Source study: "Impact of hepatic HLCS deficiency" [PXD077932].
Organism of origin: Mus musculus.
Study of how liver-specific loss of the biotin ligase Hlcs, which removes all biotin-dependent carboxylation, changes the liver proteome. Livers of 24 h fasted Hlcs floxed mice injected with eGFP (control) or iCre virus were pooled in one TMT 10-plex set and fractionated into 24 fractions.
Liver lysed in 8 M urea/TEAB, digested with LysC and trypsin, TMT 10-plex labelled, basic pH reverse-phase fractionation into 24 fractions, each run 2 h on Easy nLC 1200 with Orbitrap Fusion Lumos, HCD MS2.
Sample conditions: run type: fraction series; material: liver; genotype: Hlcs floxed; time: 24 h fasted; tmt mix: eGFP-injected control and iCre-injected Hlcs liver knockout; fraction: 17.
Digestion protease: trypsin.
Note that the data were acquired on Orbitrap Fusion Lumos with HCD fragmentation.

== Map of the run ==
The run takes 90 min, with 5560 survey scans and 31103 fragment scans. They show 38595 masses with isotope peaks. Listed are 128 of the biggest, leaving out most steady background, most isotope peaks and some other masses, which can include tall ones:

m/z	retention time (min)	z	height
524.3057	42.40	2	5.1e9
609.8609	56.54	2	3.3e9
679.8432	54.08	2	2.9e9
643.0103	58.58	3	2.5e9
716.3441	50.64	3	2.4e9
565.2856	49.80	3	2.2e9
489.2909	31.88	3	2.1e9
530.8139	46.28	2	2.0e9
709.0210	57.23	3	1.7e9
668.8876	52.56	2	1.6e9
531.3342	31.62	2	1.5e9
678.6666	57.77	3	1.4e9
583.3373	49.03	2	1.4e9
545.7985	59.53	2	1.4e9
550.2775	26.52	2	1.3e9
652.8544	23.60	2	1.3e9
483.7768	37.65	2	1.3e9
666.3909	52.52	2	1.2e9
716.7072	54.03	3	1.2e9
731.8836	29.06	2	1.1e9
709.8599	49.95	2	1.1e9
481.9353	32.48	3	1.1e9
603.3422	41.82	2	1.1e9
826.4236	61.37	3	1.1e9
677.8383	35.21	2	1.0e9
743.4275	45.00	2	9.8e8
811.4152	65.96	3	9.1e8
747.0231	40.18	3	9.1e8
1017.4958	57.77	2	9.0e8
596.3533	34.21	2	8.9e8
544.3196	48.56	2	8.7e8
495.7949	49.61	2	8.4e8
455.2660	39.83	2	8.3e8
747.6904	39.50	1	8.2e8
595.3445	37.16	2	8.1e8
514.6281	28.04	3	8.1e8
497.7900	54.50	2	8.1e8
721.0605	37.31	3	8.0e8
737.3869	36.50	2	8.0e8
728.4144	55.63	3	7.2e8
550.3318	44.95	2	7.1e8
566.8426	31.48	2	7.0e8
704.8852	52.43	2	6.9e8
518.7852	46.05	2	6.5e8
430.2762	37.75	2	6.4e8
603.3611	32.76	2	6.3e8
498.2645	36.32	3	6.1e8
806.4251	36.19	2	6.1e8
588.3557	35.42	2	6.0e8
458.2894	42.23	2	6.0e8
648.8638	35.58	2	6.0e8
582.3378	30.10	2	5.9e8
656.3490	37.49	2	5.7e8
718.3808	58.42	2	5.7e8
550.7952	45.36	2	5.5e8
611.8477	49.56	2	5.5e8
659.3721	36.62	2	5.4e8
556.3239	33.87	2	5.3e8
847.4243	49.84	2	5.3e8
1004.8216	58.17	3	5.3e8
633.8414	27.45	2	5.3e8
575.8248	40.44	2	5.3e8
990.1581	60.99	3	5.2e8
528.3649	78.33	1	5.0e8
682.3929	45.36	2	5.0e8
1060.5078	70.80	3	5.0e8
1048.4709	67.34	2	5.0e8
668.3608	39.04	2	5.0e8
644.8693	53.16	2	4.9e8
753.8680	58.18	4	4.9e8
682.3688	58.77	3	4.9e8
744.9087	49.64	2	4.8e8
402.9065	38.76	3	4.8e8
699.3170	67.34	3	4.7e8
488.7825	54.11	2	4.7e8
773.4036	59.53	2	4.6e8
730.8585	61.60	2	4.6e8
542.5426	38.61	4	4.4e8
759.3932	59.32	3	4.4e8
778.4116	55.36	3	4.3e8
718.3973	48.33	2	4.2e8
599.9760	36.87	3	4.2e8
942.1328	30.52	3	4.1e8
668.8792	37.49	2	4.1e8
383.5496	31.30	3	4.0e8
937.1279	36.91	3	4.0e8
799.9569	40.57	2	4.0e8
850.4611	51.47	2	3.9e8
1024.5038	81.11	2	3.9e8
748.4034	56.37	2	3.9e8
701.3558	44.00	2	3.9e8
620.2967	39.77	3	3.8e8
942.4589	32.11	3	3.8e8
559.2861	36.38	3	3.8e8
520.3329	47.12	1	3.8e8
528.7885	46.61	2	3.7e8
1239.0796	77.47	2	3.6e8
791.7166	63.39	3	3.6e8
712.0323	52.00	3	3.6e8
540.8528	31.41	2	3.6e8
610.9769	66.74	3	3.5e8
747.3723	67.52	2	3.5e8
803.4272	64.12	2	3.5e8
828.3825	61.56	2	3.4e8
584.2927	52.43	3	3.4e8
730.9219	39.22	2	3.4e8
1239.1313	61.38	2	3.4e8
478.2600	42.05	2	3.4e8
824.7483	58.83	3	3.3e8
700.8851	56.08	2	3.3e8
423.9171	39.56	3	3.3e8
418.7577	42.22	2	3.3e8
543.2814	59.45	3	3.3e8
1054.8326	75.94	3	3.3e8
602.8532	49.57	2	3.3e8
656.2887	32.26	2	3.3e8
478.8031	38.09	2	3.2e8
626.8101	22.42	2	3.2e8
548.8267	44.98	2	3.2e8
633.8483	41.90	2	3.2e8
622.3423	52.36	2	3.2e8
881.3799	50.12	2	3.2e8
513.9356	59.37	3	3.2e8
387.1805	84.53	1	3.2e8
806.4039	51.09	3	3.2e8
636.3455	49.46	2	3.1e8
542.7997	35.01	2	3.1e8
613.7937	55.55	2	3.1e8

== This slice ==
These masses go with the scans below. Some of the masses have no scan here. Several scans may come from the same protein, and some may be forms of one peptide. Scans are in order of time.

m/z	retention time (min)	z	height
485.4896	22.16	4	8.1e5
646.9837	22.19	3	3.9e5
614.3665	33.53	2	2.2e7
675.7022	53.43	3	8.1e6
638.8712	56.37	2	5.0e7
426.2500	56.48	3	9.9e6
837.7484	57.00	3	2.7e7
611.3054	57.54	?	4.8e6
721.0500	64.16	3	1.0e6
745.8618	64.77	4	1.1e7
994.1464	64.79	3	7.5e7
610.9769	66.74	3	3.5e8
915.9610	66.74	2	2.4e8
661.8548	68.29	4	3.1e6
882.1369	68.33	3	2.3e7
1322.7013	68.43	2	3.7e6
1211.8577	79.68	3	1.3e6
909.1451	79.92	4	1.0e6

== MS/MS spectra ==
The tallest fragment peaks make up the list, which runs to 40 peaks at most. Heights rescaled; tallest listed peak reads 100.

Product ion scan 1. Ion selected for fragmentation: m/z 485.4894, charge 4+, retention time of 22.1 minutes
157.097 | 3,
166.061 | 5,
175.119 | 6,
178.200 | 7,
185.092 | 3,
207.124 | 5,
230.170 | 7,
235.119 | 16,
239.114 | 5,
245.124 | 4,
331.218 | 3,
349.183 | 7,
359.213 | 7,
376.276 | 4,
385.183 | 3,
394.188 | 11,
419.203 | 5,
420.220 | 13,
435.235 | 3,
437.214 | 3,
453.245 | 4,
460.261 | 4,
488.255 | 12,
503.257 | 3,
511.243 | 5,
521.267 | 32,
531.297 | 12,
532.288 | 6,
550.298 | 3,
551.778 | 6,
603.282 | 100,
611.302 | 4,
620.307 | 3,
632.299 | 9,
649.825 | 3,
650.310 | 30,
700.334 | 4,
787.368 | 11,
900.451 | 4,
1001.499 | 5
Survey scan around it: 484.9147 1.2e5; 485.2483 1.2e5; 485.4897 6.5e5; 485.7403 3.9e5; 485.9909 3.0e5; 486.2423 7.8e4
Candidate: [+229.1629]-EEDPHTTLHETASSR
Posterior probability: 99%
Other contenders: -
Marked peaks: 175.119 y1, 207.124 internal PH-CO, 230.170 whole tag, 235.119 internal PH, 239.114 internal HT, 245.124 y2-NH3, 331.218 a1, 349.183 y3, 359.213 b1, 385.183 y7-H2O++, 394.188 y7++, 419.203 b5++, 420.220 y4, 437.214 internal PHTT, 453.245 internal HTTL, 460.261 a2, 488.255 b2, 503.257 y5-H2O, 511.243 b7-H2O++, 521.267 y5, 550.298 internal PHTTL, 551.778 y10++, 603.282 b3, 611.302 y11-H2O++, 620.307 y11++, 632.299 y6-H2O, 650.310 y6, 700.334 b4, 787.368 y7, 900.451 y8, 1001.499 y9

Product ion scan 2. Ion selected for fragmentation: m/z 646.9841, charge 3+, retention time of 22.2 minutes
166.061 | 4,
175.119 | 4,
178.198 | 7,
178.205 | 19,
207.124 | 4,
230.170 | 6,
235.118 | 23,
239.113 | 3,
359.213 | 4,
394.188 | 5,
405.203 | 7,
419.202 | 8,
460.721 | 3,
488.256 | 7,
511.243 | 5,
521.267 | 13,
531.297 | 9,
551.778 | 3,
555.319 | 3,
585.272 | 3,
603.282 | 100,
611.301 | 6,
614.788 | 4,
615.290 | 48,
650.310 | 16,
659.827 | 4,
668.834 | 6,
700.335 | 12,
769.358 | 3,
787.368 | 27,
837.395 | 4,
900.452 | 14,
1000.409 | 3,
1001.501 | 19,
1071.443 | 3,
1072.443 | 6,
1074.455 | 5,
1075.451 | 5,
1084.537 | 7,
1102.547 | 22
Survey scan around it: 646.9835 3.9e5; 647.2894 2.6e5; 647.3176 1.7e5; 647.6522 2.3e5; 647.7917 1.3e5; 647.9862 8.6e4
The same neutral mass as scan 1, at another charge and at about the same time. Shared peaks include scan 1's y1, y5, y6, y7, y7++, y8, y9 and y10++.
Candidate: [+229.1629]-EEDPHTTLHETASSR
Posterior probability: 99%
Other contenders: -
Marked peaks: 175.119 y1, 207.124 internal PH-CO, 230.170 whole tag, 235.118 internal PH, 239.113 internal HT, 359.213 b1, 394.188 y7++, 419.202 b5++, 460.721 b6-H2O++, 488.256 b2, 511.243 b7-H2O++, 521.267 y5, 551.778 y10++, 585.272 b3-H2O, 603.282 b3, 611.301 y11-H2O++, 650.310 y6, 659.827 y12-H2O++, 668.834 y12++, 700.335 b4, 769.358 y7-H2O, 787.368 y7, 837.395 b5, 900.452 y8, 1001.501 y9, 1084.537 y10-H2O, 1102.547 y10

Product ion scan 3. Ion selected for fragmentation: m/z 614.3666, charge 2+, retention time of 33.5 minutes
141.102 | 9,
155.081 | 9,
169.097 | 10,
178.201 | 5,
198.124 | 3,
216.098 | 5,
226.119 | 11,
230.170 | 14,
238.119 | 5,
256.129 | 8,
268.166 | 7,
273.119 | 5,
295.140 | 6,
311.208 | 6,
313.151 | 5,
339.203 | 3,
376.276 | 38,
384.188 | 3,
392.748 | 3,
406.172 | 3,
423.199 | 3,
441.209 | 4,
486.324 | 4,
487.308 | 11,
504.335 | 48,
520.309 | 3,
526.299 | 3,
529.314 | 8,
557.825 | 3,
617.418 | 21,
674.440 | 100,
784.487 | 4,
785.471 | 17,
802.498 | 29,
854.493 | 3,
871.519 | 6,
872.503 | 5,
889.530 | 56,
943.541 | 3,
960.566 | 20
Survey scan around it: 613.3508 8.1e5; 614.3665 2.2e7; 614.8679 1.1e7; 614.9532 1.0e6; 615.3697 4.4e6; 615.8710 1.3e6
Candidate: IGPASQGLQK[+229.1629]
Posterior probability: 99%
Other contenders: -
Marked peaks: 141.102 internal PA-CO, 155.081 internal GP, 169.097 internal PA, 216.098 internal SQ, 226.119 internal GPA, 230.170 whole tag, 238.119 internal PAS-H2O, 256.129 internal PAS, 268.166 b3, 273.119 internal SQG, 311.208 a4, 313.151 internal GPAS, 339.203 b4, 376.276 y1, 384.188 internal PASQ, 441.209 internal PASQG, 486.324 y2-H2O, 487.308 y2-NH3, 504.335 y2, 520.309 y8-H2O++, 529.314 y8++, 557.825 y9++, 617.418 y3, 674.440 y4, 785.471 y5-NH3, 802.498 y5, 871.519 y6-H2O, 872.503 y6-NH3, 889.530 y6, 943.541 y7-NH3, 960.566 y7

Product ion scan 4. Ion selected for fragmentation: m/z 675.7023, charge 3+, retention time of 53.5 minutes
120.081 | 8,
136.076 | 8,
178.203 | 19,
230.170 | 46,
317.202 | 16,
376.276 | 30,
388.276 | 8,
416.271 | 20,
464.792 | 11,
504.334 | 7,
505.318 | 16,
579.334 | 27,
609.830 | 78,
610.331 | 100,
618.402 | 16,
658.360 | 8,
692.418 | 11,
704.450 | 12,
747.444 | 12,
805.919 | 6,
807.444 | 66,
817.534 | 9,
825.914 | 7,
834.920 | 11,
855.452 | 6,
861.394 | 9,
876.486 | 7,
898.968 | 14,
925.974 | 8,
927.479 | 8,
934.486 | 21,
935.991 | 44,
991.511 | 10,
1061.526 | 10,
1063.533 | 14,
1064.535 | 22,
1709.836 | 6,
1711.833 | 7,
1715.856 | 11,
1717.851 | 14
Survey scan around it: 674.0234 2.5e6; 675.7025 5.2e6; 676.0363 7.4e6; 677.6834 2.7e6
Candidate: [+229.1629]-SVYIDARDEELEK[+229.1629]
Posterior probability: 99%
Other contenders: -
Marked peaks: 136.076 imm Y, 230.170 whole tag, 317.202 b1, 376.276 y1, 388.276 a2, 416.271 b2, 505.318 y2, 579.334 b3, 609.830 y8++, 610.331 y8++ 13C, 618.402 y3, 692.418 b4, 747.444 y4, 807.444 b5, 876.486 y5, 991.511 y6

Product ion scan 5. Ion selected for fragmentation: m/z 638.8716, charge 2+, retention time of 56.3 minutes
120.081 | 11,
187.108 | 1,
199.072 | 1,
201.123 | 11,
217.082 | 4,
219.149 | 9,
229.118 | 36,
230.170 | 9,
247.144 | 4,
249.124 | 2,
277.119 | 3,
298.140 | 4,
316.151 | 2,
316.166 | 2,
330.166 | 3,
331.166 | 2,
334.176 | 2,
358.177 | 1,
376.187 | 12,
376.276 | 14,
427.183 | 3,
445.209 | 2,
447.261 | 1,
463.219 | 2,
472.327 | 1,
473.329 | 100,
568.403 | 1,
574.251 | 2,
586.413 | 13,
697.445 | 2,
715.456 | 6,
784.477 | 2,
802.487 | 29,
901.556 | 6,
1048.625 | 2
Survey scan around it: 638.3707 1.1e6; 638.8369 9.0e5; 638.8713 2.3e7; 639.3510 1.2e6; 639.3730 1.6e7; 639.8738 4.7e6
Candidate: VEFVSELPK[+229.1629]
Posterior probability: 99%
Other contenders: -
Marked peaks: 120.081 imm F, 187.108 internal VS, 199.072 internal SE-H2O, 201.123 a2, 217.082 internal SE, 219.149 internal FV-CO, 229.118 b2, 230.170 whole tag, 247.144 internal FV, 249.124 internal EF-CO, 277.119 internal EF, 298.140 internal VSE-H2O, 316.151 internal VSE, 316.166 internal FVS-H2O, 330.166 internal SEL, 334.176 internal FVS, 358.177 b3-H2O, 376.187 b3, 376.276 y1, 463.219 internal EFVS, 473.329 y2, 568.403 y3-H2O, 586.413 y3, 697.445 y4-H2O, 715.456 y4, 784.477 y5-H2O, 802.487 y5, 901.556 y6, 1048.625 y7

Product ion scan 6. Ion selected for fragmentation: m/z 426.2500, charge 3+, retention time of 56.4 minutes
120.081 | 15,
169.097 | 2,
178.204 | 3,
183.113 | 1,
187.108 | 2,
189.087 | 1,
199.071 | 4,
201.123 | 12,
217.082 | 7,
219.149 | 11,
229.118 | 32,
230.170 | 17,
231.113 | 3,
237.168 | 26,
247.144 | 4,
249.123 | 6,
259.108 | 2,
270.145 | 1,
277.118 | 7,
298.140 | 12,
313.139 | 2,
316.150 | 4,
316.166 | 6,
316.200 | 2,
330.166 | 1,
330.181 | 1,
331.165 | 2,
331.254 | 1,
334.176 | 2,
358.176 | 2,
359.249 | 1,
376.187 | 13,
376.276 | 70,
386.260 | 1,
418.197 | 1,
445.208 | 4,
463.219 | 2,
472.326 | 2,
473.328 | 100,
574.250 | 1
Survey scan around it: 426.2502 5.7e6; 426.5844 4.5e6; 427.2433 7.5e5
The same neutral mass as scan 5, in a different charge state and at about the same time. The peaks in common include scan 5's b2, b3, y1 and y2.
Candidate: VEFVSELPK[+229.1629]
Posterior probability: 90%
Other contenders: -
Marked peaks: 120.081 imm F, 169.097 internal VS-H2O, 187.108 internal VS, 189.087 internal SE-CO, 199.071 internal SE-H2O, 201.123 a2, 217.082 internal SE, 219.149 internal FV-CO, 229.118 b2, 230.170 whole tag, 237.168 y2++, 247.144 internal FV, 249.123 internal EF-CO, 259.108 internal EF-H2O, 277.118 internal EF, 298.140 internal VSE-H2O, 316.150 internal VSE, 316.166 internal FVS-H2O, 330.166 internal SEL, 334.176 internal FVS, 358.176 b3-H2O, 359.249 y1-NH3, 376.187 b3, 376.276 y1, 463.219 internal EFVS, 473.328 y2

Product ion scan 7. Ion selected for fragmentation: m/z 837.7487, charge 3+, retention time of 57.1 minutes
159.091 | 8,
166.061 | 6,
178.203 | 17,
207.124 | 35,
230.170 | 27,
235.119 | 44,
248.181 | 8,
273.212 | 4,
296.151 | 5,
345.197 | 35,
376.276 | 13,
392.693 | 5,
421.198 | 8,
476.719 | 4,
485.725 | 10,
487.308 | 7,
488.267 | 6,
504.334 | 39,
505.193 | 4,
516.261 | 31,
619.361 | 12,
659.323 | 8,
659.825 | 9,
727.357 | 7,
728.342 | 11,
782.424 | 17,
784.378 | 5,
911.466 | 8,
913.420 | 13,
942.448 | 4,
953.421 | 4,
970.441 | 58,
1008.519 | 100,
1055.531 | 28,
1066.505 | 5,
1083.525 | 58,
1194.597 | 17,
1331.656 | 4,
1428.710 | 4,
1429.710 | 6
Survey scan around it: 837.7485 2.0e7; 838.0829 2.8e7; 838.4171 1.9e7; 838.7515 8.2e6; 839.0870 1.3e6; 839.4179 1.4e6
Candidate: [+229.1629]-N[+0.9840]GNPNGEGLPHWPEYDQK[+229.1629]
Posterior probability: 98%
Other contenders: -
Marked peaks: 159.091 imm W, 207.124 internal PH-CO, 230.170 whole tag, 235.119 internal PH, 345.197 b1, 376.276 y1, 421.198 internal PHW, 487.308 y2-NH3, 488.267 a3, 504.334 y2, 505.193 internal PEYD, 516.261 b3, 619.361 y3, 659.323 b11++, 659.825 b11++ 13C, 727.357 b5, 782.424 y4, 784.378 b6, 911.466 y5, 913.420 b7, 942.448 a8, 953.421 b8-NH3, 970.441 b8, 1008.519 y6, 1055.531 a9, 1066.505 b9-NH3, 1083.525 b9, 1194.597 y7, 1331.656 y8, 1428.710 y9, 1429.710 y9 13C

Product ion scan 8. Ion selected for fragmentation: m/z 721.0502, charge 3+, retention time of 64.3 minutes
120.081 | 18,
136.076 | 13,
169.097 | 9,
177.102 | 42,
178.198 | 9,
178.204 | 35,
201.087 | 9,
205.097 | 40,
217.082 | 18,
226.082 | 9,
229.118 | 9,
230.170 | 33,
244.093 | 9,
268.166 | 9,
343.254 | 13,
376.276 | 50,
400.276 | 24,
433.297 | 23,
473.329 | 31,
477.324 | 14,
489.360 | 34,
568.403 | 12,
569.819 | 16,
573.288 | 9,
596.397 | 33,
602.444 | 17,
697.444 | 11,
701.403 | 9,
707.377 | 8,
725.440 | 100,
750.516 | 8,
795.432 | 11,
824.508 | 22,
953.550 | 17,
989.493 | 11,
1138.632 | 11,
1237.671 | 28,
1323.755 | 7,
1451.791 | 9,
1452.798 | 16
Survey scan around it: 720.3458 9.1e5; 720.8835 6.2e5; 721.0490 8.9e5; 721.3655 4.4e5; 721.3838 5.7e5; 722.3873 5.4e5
Candidate: [+229.1629]-IGPVEVENALAEHPAVAES
Posterior probability: 99%
Other contenders: -
Marked peaks: 217.082 y2-H2O, 230.170 whole tag, 268.166 internal PAV, 343.254 b1, 400.276 b2, 568.403 a4, 573.288 y6, 596.397 b4, 697.444 a5, 725.440 b5, 824.508 b6, 953.550 b7, 1138.632 b9, 1451.791 b12

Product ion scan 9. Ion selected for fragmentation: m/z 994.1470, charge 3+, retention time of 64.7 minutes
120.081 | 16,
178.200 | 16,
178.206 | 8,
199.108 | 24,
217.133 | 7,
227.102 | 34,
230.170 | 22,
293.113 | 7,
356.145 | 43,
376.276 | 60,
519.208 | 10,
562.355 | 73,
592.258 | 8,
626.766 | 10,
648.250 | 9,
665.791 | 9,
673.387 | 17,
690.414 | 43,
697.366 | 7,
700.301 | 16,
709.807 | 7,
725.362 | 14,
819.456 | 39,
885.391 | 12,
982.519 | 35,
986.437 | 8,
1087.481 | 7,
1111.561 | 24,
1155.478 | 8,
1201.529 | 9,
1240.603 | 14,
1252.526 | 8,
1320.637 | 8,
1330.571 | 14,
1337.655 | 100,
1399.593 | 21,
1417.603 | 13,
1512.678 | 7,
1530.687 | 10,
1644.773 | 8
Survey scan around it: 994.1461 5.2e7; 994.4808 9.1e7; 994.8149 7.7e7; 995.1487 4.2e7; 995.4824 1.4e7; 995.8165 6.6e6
Candidate: FPTLEHC[+57.0215]TTGGESLLPEEYEQWK[+229.1629]
Posterior probability: 99%
Other contenders: -
Marked peaks: 120.081 imm F, 199.108 internal PT, 217.133 a2, 227.102 internal PE, 230.170 whole tag, 293.113 internal EY, 356.145 internal PEE, 376.276 y1, 519.208 internal PEEY, 562.355 y2, 592.258 b11-H2O++, 648.250 internal PEEYE, 665.791 b12++, 673.387 y3-NH3, 690.414 y3, 697.366 a6, 700.301 b13-H2O++, 725.362 b6, 819.456 y4, 885.391 b7, 982.519 y5, 986.437 b8, 1087.481 b9, 1111.561 y6, 1201.529 b11, 1240.603 y7, 1320.637 y8-NH3, 1330.571 b12, 1337.655 y8, 1399.593 b13-H2O, 1417.603 b13, 1512.678 b14-H2O, 1530.687 b14

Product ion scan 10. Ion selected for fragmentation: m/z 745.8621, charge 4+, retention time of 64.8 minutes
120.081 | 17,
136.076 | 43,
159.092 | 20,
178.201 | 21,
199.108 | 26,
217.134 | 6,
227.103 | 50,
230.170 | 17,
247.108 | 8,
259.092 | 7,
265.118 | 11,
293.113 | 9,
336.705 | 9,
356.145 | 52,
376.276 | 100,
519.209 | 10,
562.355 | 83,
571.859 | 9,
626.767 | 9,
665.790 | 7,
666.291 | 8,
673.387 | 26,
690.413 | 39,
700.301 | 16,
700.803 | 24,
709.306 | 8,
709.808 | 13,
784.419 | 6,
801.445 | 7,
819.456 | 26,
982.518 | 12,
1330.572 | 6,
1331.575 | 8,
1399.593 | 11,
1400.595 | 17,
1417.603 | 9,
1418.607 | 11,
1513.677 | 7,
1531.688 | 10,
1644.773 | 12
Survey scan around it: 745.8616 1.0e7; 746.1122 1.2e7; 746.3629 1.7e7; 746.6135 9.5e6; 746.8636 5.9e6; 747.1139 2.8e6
Same neutral mass as scan 9, in a different charge state and at about the same time. The peaks in common include scan 9's b12, b12++, b13, y1, y2, y3, y4 and y5.
Candidate: FPTLEHC[+57.0215]TTGGESLLPEEYEQWK[+229.1629]
Posterior probability: 90%
Other contenders: -
Marked peaks: 120.081 imm F, 136.076 imm Y, 159.092 imm W, 199.108 internal PT, 217.134 a2, 227.103 internal PE, 230.170 whole tag, 259.092 internal EE, 265.118 internal EY-CO, 293.113 internal EY, 356.145 internal PEE, 376.276 y1, 519.209 internal PEEY, 562.355 y2, 665.790 b12++, 666.291 b12++ 13C, 673.387 y3-NH3, 690.413 y3, 700.301 b13-H2O++, 700.803 b13-H2O++ 13C, 709.306 b13++, 709.808 b13++ 13C, 801.445 y4-H2O, 819.456 y4, 982.518 y5, 1330.572 b12, 1331.575 b12 13C, 1399.593 b13-H2O, 1400.595 b13-H2O 13C, 1417.603 b13, 1418.607 b13 13C

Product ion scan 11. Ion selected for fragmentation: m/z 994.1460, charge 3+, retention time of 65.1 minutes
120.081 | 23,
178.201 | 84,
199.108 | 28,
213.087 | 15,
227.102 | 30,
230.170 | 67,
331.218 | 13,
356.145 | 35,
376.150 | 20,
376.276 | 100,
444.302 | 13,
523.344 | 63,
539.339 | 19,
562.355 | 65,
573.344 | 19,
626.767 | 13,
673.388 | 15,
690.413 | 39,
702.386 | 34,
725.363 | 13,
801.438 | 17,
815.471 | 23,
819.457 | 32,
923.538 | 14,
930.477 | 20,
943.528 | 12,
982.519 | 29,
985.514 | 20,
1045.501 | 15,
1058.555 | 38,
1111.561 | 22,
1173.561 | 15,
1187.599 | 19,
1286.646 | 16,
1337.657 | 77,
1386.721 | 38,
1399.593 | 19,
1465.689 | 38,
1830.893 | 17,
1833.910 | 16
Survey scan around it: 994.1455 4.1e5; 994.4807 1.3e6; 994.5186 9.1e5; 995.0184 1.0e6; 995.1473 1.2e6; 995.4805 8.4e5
The same precursor as scan 9 and at about the same time. The peaks in common include that scan's b6, y1, y2, y3, y4, y5, y6 and y8.
Candidate: FPTLEHC[+57.0215]TTGGESLLPEEYEQWK[+229.1629]
Posterior probability: 90%
Other contenders: -
Marked peaks: 120.081 imm F, 230.170 whole tag, 356.145 internal PEE, 376.276 y1, 562.355 y2, 673.388 y3-NH3, 690.413 y3, 725.363 b6, 801.438 y4-H2O, 819.457 y4, 982.519 y5, 1111.561 y6, 1337.657 y8, 1399.593 b13-H2O

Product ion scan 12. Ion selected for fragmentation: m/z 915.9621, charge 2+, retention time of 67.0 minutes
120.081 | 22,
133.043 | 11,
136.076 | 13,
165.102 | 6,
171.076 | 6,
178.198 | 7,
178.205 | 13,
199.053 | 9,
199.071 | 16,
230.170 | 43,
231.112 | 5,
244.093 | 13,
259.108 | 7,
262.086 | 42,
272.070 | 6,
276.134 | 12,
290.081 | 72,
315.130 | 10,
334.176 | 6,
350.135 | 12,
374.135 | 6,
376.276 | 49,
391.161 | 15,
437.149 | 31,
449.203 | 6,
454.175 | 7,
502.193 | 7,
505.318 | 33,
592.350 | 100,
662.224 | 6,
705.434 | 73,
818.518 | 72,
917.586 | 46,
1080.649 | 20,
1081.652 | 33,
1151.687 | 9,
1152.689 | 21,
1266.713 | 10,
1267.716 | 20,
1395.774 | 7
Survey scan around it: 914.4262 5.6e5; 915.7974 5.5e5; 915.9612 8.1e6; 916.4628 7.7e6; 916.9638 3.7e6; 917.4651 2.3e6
Candidate: C[+57.0215]EFQDAYVLLSEK[+229.1629]
Posterior probability: 99%
Other contenders: -
Marked peaks: 120.081 imm F, 133.043 a1, 136.076 imm Y, 230.170 whole tag, 244.093 internal QD, 262.086 a2, 272.070 b2-H2O, 276.134 internal FQ, 290.081 b2, 315.130 internal QDA, 334.176 internal AYV, 350.135 internal DAY, 376.276 y1, 391.161 internal FQD, 437.149 b3, 449.203 internal DAYV, 505.318 y2, 592.350 y3, 662.224 b5-H2O, 705.434 y4, 818.518 y5, 917.586 y6, 1080.649 y7, 1151.687 y8, 1266.713 y9

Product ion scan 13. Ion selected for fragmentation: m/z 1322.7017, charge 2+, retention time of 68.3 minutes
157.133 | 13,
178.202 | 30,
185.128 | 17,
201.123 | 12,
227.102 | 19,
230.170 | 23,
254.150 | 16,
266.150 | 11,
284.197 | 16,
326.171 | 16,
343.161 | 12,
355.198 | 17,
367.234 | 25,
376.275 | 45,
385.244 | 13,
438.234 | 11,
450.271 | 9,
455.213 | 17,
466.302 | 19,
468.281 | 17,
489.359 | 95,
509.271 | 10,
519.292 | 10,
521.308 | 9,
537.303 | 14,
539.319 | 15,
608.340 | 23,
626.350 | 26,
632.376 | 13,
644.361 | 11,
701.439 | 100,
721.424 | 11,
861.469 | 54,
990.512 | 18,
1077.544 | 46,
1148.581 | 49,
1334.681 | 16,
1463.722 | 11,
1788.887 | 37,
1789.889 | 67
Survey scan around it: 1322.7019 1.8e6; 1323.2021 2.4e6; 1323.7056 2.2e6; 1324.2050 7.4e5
Candidate: AIVTTASLVPEVESVASEC[+57.0215]PDLK[+229.1629]
Posterior probability: 99%
Other contenders: -
Marked peaks: 157.133 a2, 185.128 b2, 201.123 internal VT, 227.102 internal PE, 230.170 whole tag, 284.197 b3, 326.171 internal VPE, 367.234 b4-H2O, 376.275 y1, 385.244 b4, 455.213 internal PEVE, 468.281 b5-H2O, 489.359 y2, 539.319 b6-H2O, 626.350 b7-H2O, 644.361 b7, 701.439 y4, 861.469 y5, 990.512 y6, 1077.544 y7, 1148.581 y8, 1334.681 y10, 1463.722 y11, 1788.887 y14, 1789.889 y14 13C

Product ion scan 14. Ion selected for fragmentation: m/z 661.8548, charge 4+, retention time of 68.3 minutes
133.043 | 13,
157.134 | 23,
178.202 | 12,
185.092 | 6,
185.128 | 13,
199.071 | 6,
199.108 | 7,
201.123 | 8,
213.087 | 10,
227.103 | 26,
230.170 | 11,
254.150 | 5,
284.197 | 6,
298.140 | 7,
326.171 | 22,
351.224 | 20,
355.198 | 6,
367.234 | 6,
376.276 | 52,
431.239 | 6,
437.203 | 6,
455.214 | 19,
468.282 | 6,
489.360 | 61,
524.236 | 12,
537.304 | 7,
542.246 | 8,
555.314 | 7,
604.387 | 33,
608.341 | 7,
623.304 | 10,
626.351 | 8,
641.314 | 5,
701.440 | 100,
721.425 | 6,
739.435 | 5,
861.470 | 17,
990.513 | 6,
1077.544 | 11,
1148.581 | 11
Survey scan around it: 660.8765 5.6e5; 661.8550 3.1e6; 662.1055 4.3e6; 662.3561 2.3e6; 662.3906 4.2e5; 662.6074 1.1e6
Same neutral mass as scan 13, in a different charge state and at about the same time. The peaks in common include that scan's b3, y1, y2, y4, y5, y6, y7 and y8.
Candidate: AIVTTASLVPEVESVASEC[+57.0215]PDLK[+229.1629]
Posterior probability: 90%
Other contenders: -
Marked peaks: 133.043 imm C(cam), 157.134 a2, 185.092 internal PD-CO, 185.128 b2, 199.108 internal PE-CO, 201.123 internal VT, 213.087 internal PD, 227.103 internal PE, 230.170 whole tag, 284.197 b3, 326.171 internal VPE, 351.224 y4++, 367.234 b4-H2O, 376.276 y1, 431.239 y5++, 455.214 internal PEVE, 468.282 b5-H2O, 489.360 y2, 542.246 internal PEVES, 604.387 y3, 626.351 b7-H2O, 641.314 internal PEVESV, 701.440 y4, 739.435 b8-H2O, 861.470 y5, 990.513 y6, 1077.544 y7, 1148.581 y8

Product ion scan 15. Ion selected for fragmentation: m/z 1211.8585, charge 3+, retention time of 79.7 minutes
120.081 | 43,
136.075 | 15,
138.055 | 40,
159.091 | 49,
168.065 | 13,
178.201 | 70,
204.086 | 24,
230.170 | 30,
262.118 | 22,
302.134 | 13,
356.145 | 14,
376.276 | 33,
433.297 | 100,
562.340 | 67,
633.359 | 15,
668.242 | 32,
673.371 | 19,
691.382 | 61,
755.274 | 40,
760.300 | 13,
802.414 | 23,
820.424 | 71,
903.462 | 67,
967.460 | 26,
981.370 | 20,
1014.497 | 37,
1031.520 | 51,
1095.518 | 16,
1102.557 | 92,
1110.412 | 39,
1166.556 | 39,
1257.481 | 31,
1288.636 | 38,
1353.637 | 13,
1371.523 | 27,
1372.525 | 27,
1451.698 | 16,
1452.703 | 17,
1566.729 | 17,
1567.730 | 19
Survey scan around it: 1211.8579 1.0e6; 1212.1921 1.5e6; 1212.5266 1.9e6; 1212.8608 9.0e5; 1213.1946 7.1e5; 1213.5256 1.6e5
Candidate: WNDHDSPEEFNFASDVLDYWAQM[+15.9949]EEEGK[+229.1629]
Posterior probability: 99%
Other contenders: -
Marked peaks: 120.081 imm F, 136.075 imm Y, 159.091 imm W, 230.170 whole tag, 262.118 internal FN, 302.134 internal SDV, 356.145 internal PEE, 376.276 y1, 433.297 y2, 562.340 y3, 668.242 b5, 673.371 y4-H2O, 691.382 y4, 755.274 b6, 802.414 y5-H2O, 820.424 y5, 903.462 y6-CH4SO, 967.460 y6, 981.370 b8, 1031.520 y7-CH4SO, 1095.518 y7, 1102.557 y8-CH4SO, 1110.412 b9, 1166.556 y8, 1257.481 b10, 1288.636 y9-CH4SO, 1371.523 b11, 1372.525 b11 13C, 1451.698 y10-CH4SO, 1452.703 y10-CH4SO 13C, 1566.729 y11-CH4SO, 1567.730 y11-CH4SO 13C

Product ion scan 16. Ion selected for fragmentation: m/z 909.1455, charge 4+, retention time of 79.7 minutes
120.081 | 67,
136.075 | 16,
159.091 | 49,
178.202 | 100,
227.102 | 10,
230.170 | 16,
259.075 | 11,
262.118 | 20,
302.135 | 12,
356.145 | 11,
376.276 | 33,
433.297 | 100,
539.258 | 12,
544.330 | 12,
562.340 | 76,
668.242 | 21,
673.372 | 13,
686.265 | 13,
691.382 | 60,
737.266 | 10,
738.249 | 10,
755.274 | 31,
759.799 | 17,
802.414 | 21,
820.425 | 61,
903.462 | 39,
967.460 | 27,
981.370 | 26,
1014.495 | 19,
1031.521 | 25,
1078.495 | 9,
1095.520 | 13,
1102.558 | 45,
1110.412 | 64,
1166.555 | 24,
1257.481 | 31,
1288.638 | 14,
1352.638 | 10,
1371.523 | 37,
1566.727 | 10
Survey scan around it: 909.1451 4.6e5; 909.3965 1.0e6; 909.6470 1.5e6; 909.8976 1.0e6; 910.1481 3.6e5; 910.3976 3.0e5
Same neutral mass as scan 15, in a different charge state and at about the same time. The peaks in common include that scan's y1, y2, y3, y4, y5, y6, y7 and y8.
Candidate: WNDHDSPEEFNFASDVLDYWAQM[+15.9949]EEEGK[+229.1629]
Posterior probability: 99%
Other contenders: -
Marked peaks: 120.081 imm F, 136.075 imm Y, 159.091 imm W, 227.102 internal PE, 230.170 whole tag, 262.118 internal FN, 302.135 internal SDV, 356.145 internal PEE, 376.276 y1, 433.297 y2, 539.258 y7-H2O++, 544.330 y3-H2O, 562.340 y3, 668.242 b5, 673.372 y4-H2O, 686.265 b11++, 691.382 y4, 737.266 b6-H2O, 738.249 b6-NH3, 755.274 b6, 759.799 b12++, 802.414 y5-H2O, 820.425 y5, 903.462 y6-CH4SO, 967.460 y6, 981.370 b8, 1031.521 y7-CH4SO, 1078.495 y7-NH3, 1095.520 y7, 1102.558 y8-CH4SO, 1110.412 b9, 1166.555 y8, 1257.481 b10, 1288.638 y9-CH4SO, 1352.638 y9, 1371.523 b11, 1566.727 y11-CH4SO

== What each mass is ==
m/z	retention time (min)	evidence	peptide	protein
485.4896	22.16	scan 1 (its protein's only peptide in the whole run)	[+229.1629]-EEDPHTTLHETASSR	Plpp1 (rests on one peptide)
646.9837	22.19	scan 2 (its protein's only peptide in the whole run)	[+229.1629]-EEDPHTTLHETASSR	Plpp1 (rests on one peptide)
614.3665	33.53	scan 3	IGPASQGLQK[+229.1629]	Ca2
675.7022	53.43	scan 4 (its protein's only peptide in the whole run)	[+229.1629]-SVYIDARDEELEK[+229.1629]	Zc3h15 (rests on one peptide)
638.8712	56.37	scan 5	VEFVSELPK[+229.1629]	Acsm1
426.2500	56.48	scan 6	VEFVSELPK[+229.1629]	Acsm1
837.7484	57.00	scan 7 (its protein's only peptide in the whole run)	[+229.1629]-N[+0.9840]GNPNGEGLPHWPEYDQK[+229.1629]	Ces1 (rests on one peptide)
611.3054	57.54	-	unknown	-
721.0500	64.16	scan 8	[+229.1629]-IGPVEVENALAEHPAVAES	Acsm1
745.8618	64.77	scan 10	FPTLEHC[+57.0215]TTGGESLLPEEYEQWK[+229.1629]	Acsm1
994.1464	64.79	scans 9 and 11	FPTLEHC[+57.0215]TTGGESLLPEEYEQWK[+229.1629]	Acsm1
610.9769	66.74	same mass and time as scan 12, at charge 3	C[+57.0215]EFQDAYVLLSEK[+229.1629]	Hspd1
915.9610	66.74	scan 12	C[+57.0215]EFQDAYVLLSEK[+229.1629]	Hspd1
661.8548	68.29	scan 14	AIVTTASLVPEVESVASEC[+57.0215]PDLK[+229.1629]	Acsm1
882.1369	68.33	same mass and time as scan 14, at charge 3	AIVTTASLVPEVESVASEC[+57.0215]PDLK[+229.1629]	Acsm1
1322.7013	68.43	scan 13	AIVTTASLVPEVESVASEC[+57.0215]PDLK[+229.1629]	Acsm1
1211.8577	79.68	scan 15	WNDHDSPEEFNFASDVLDYWAQM[+15.9949]EEEGK[+229.1629]	Acsm1
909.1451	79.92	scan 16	WNDHDSPEEFNFASDVLDYWAQM[+15.9949]EEEGK[+229.1629]	Acsm1

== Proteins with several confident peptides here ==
- Scans 5, 6, 8, 9, 10, 11, 13, 14, 15 and 16: 5 peptides of Acyl-coenzyme A synthetase ACSM1, mitochondrial (Acsm1, Q91VA0). These scans cover residues 36-63, 157-179, 330-352, 475-493 and 546-554 of its 573 residues.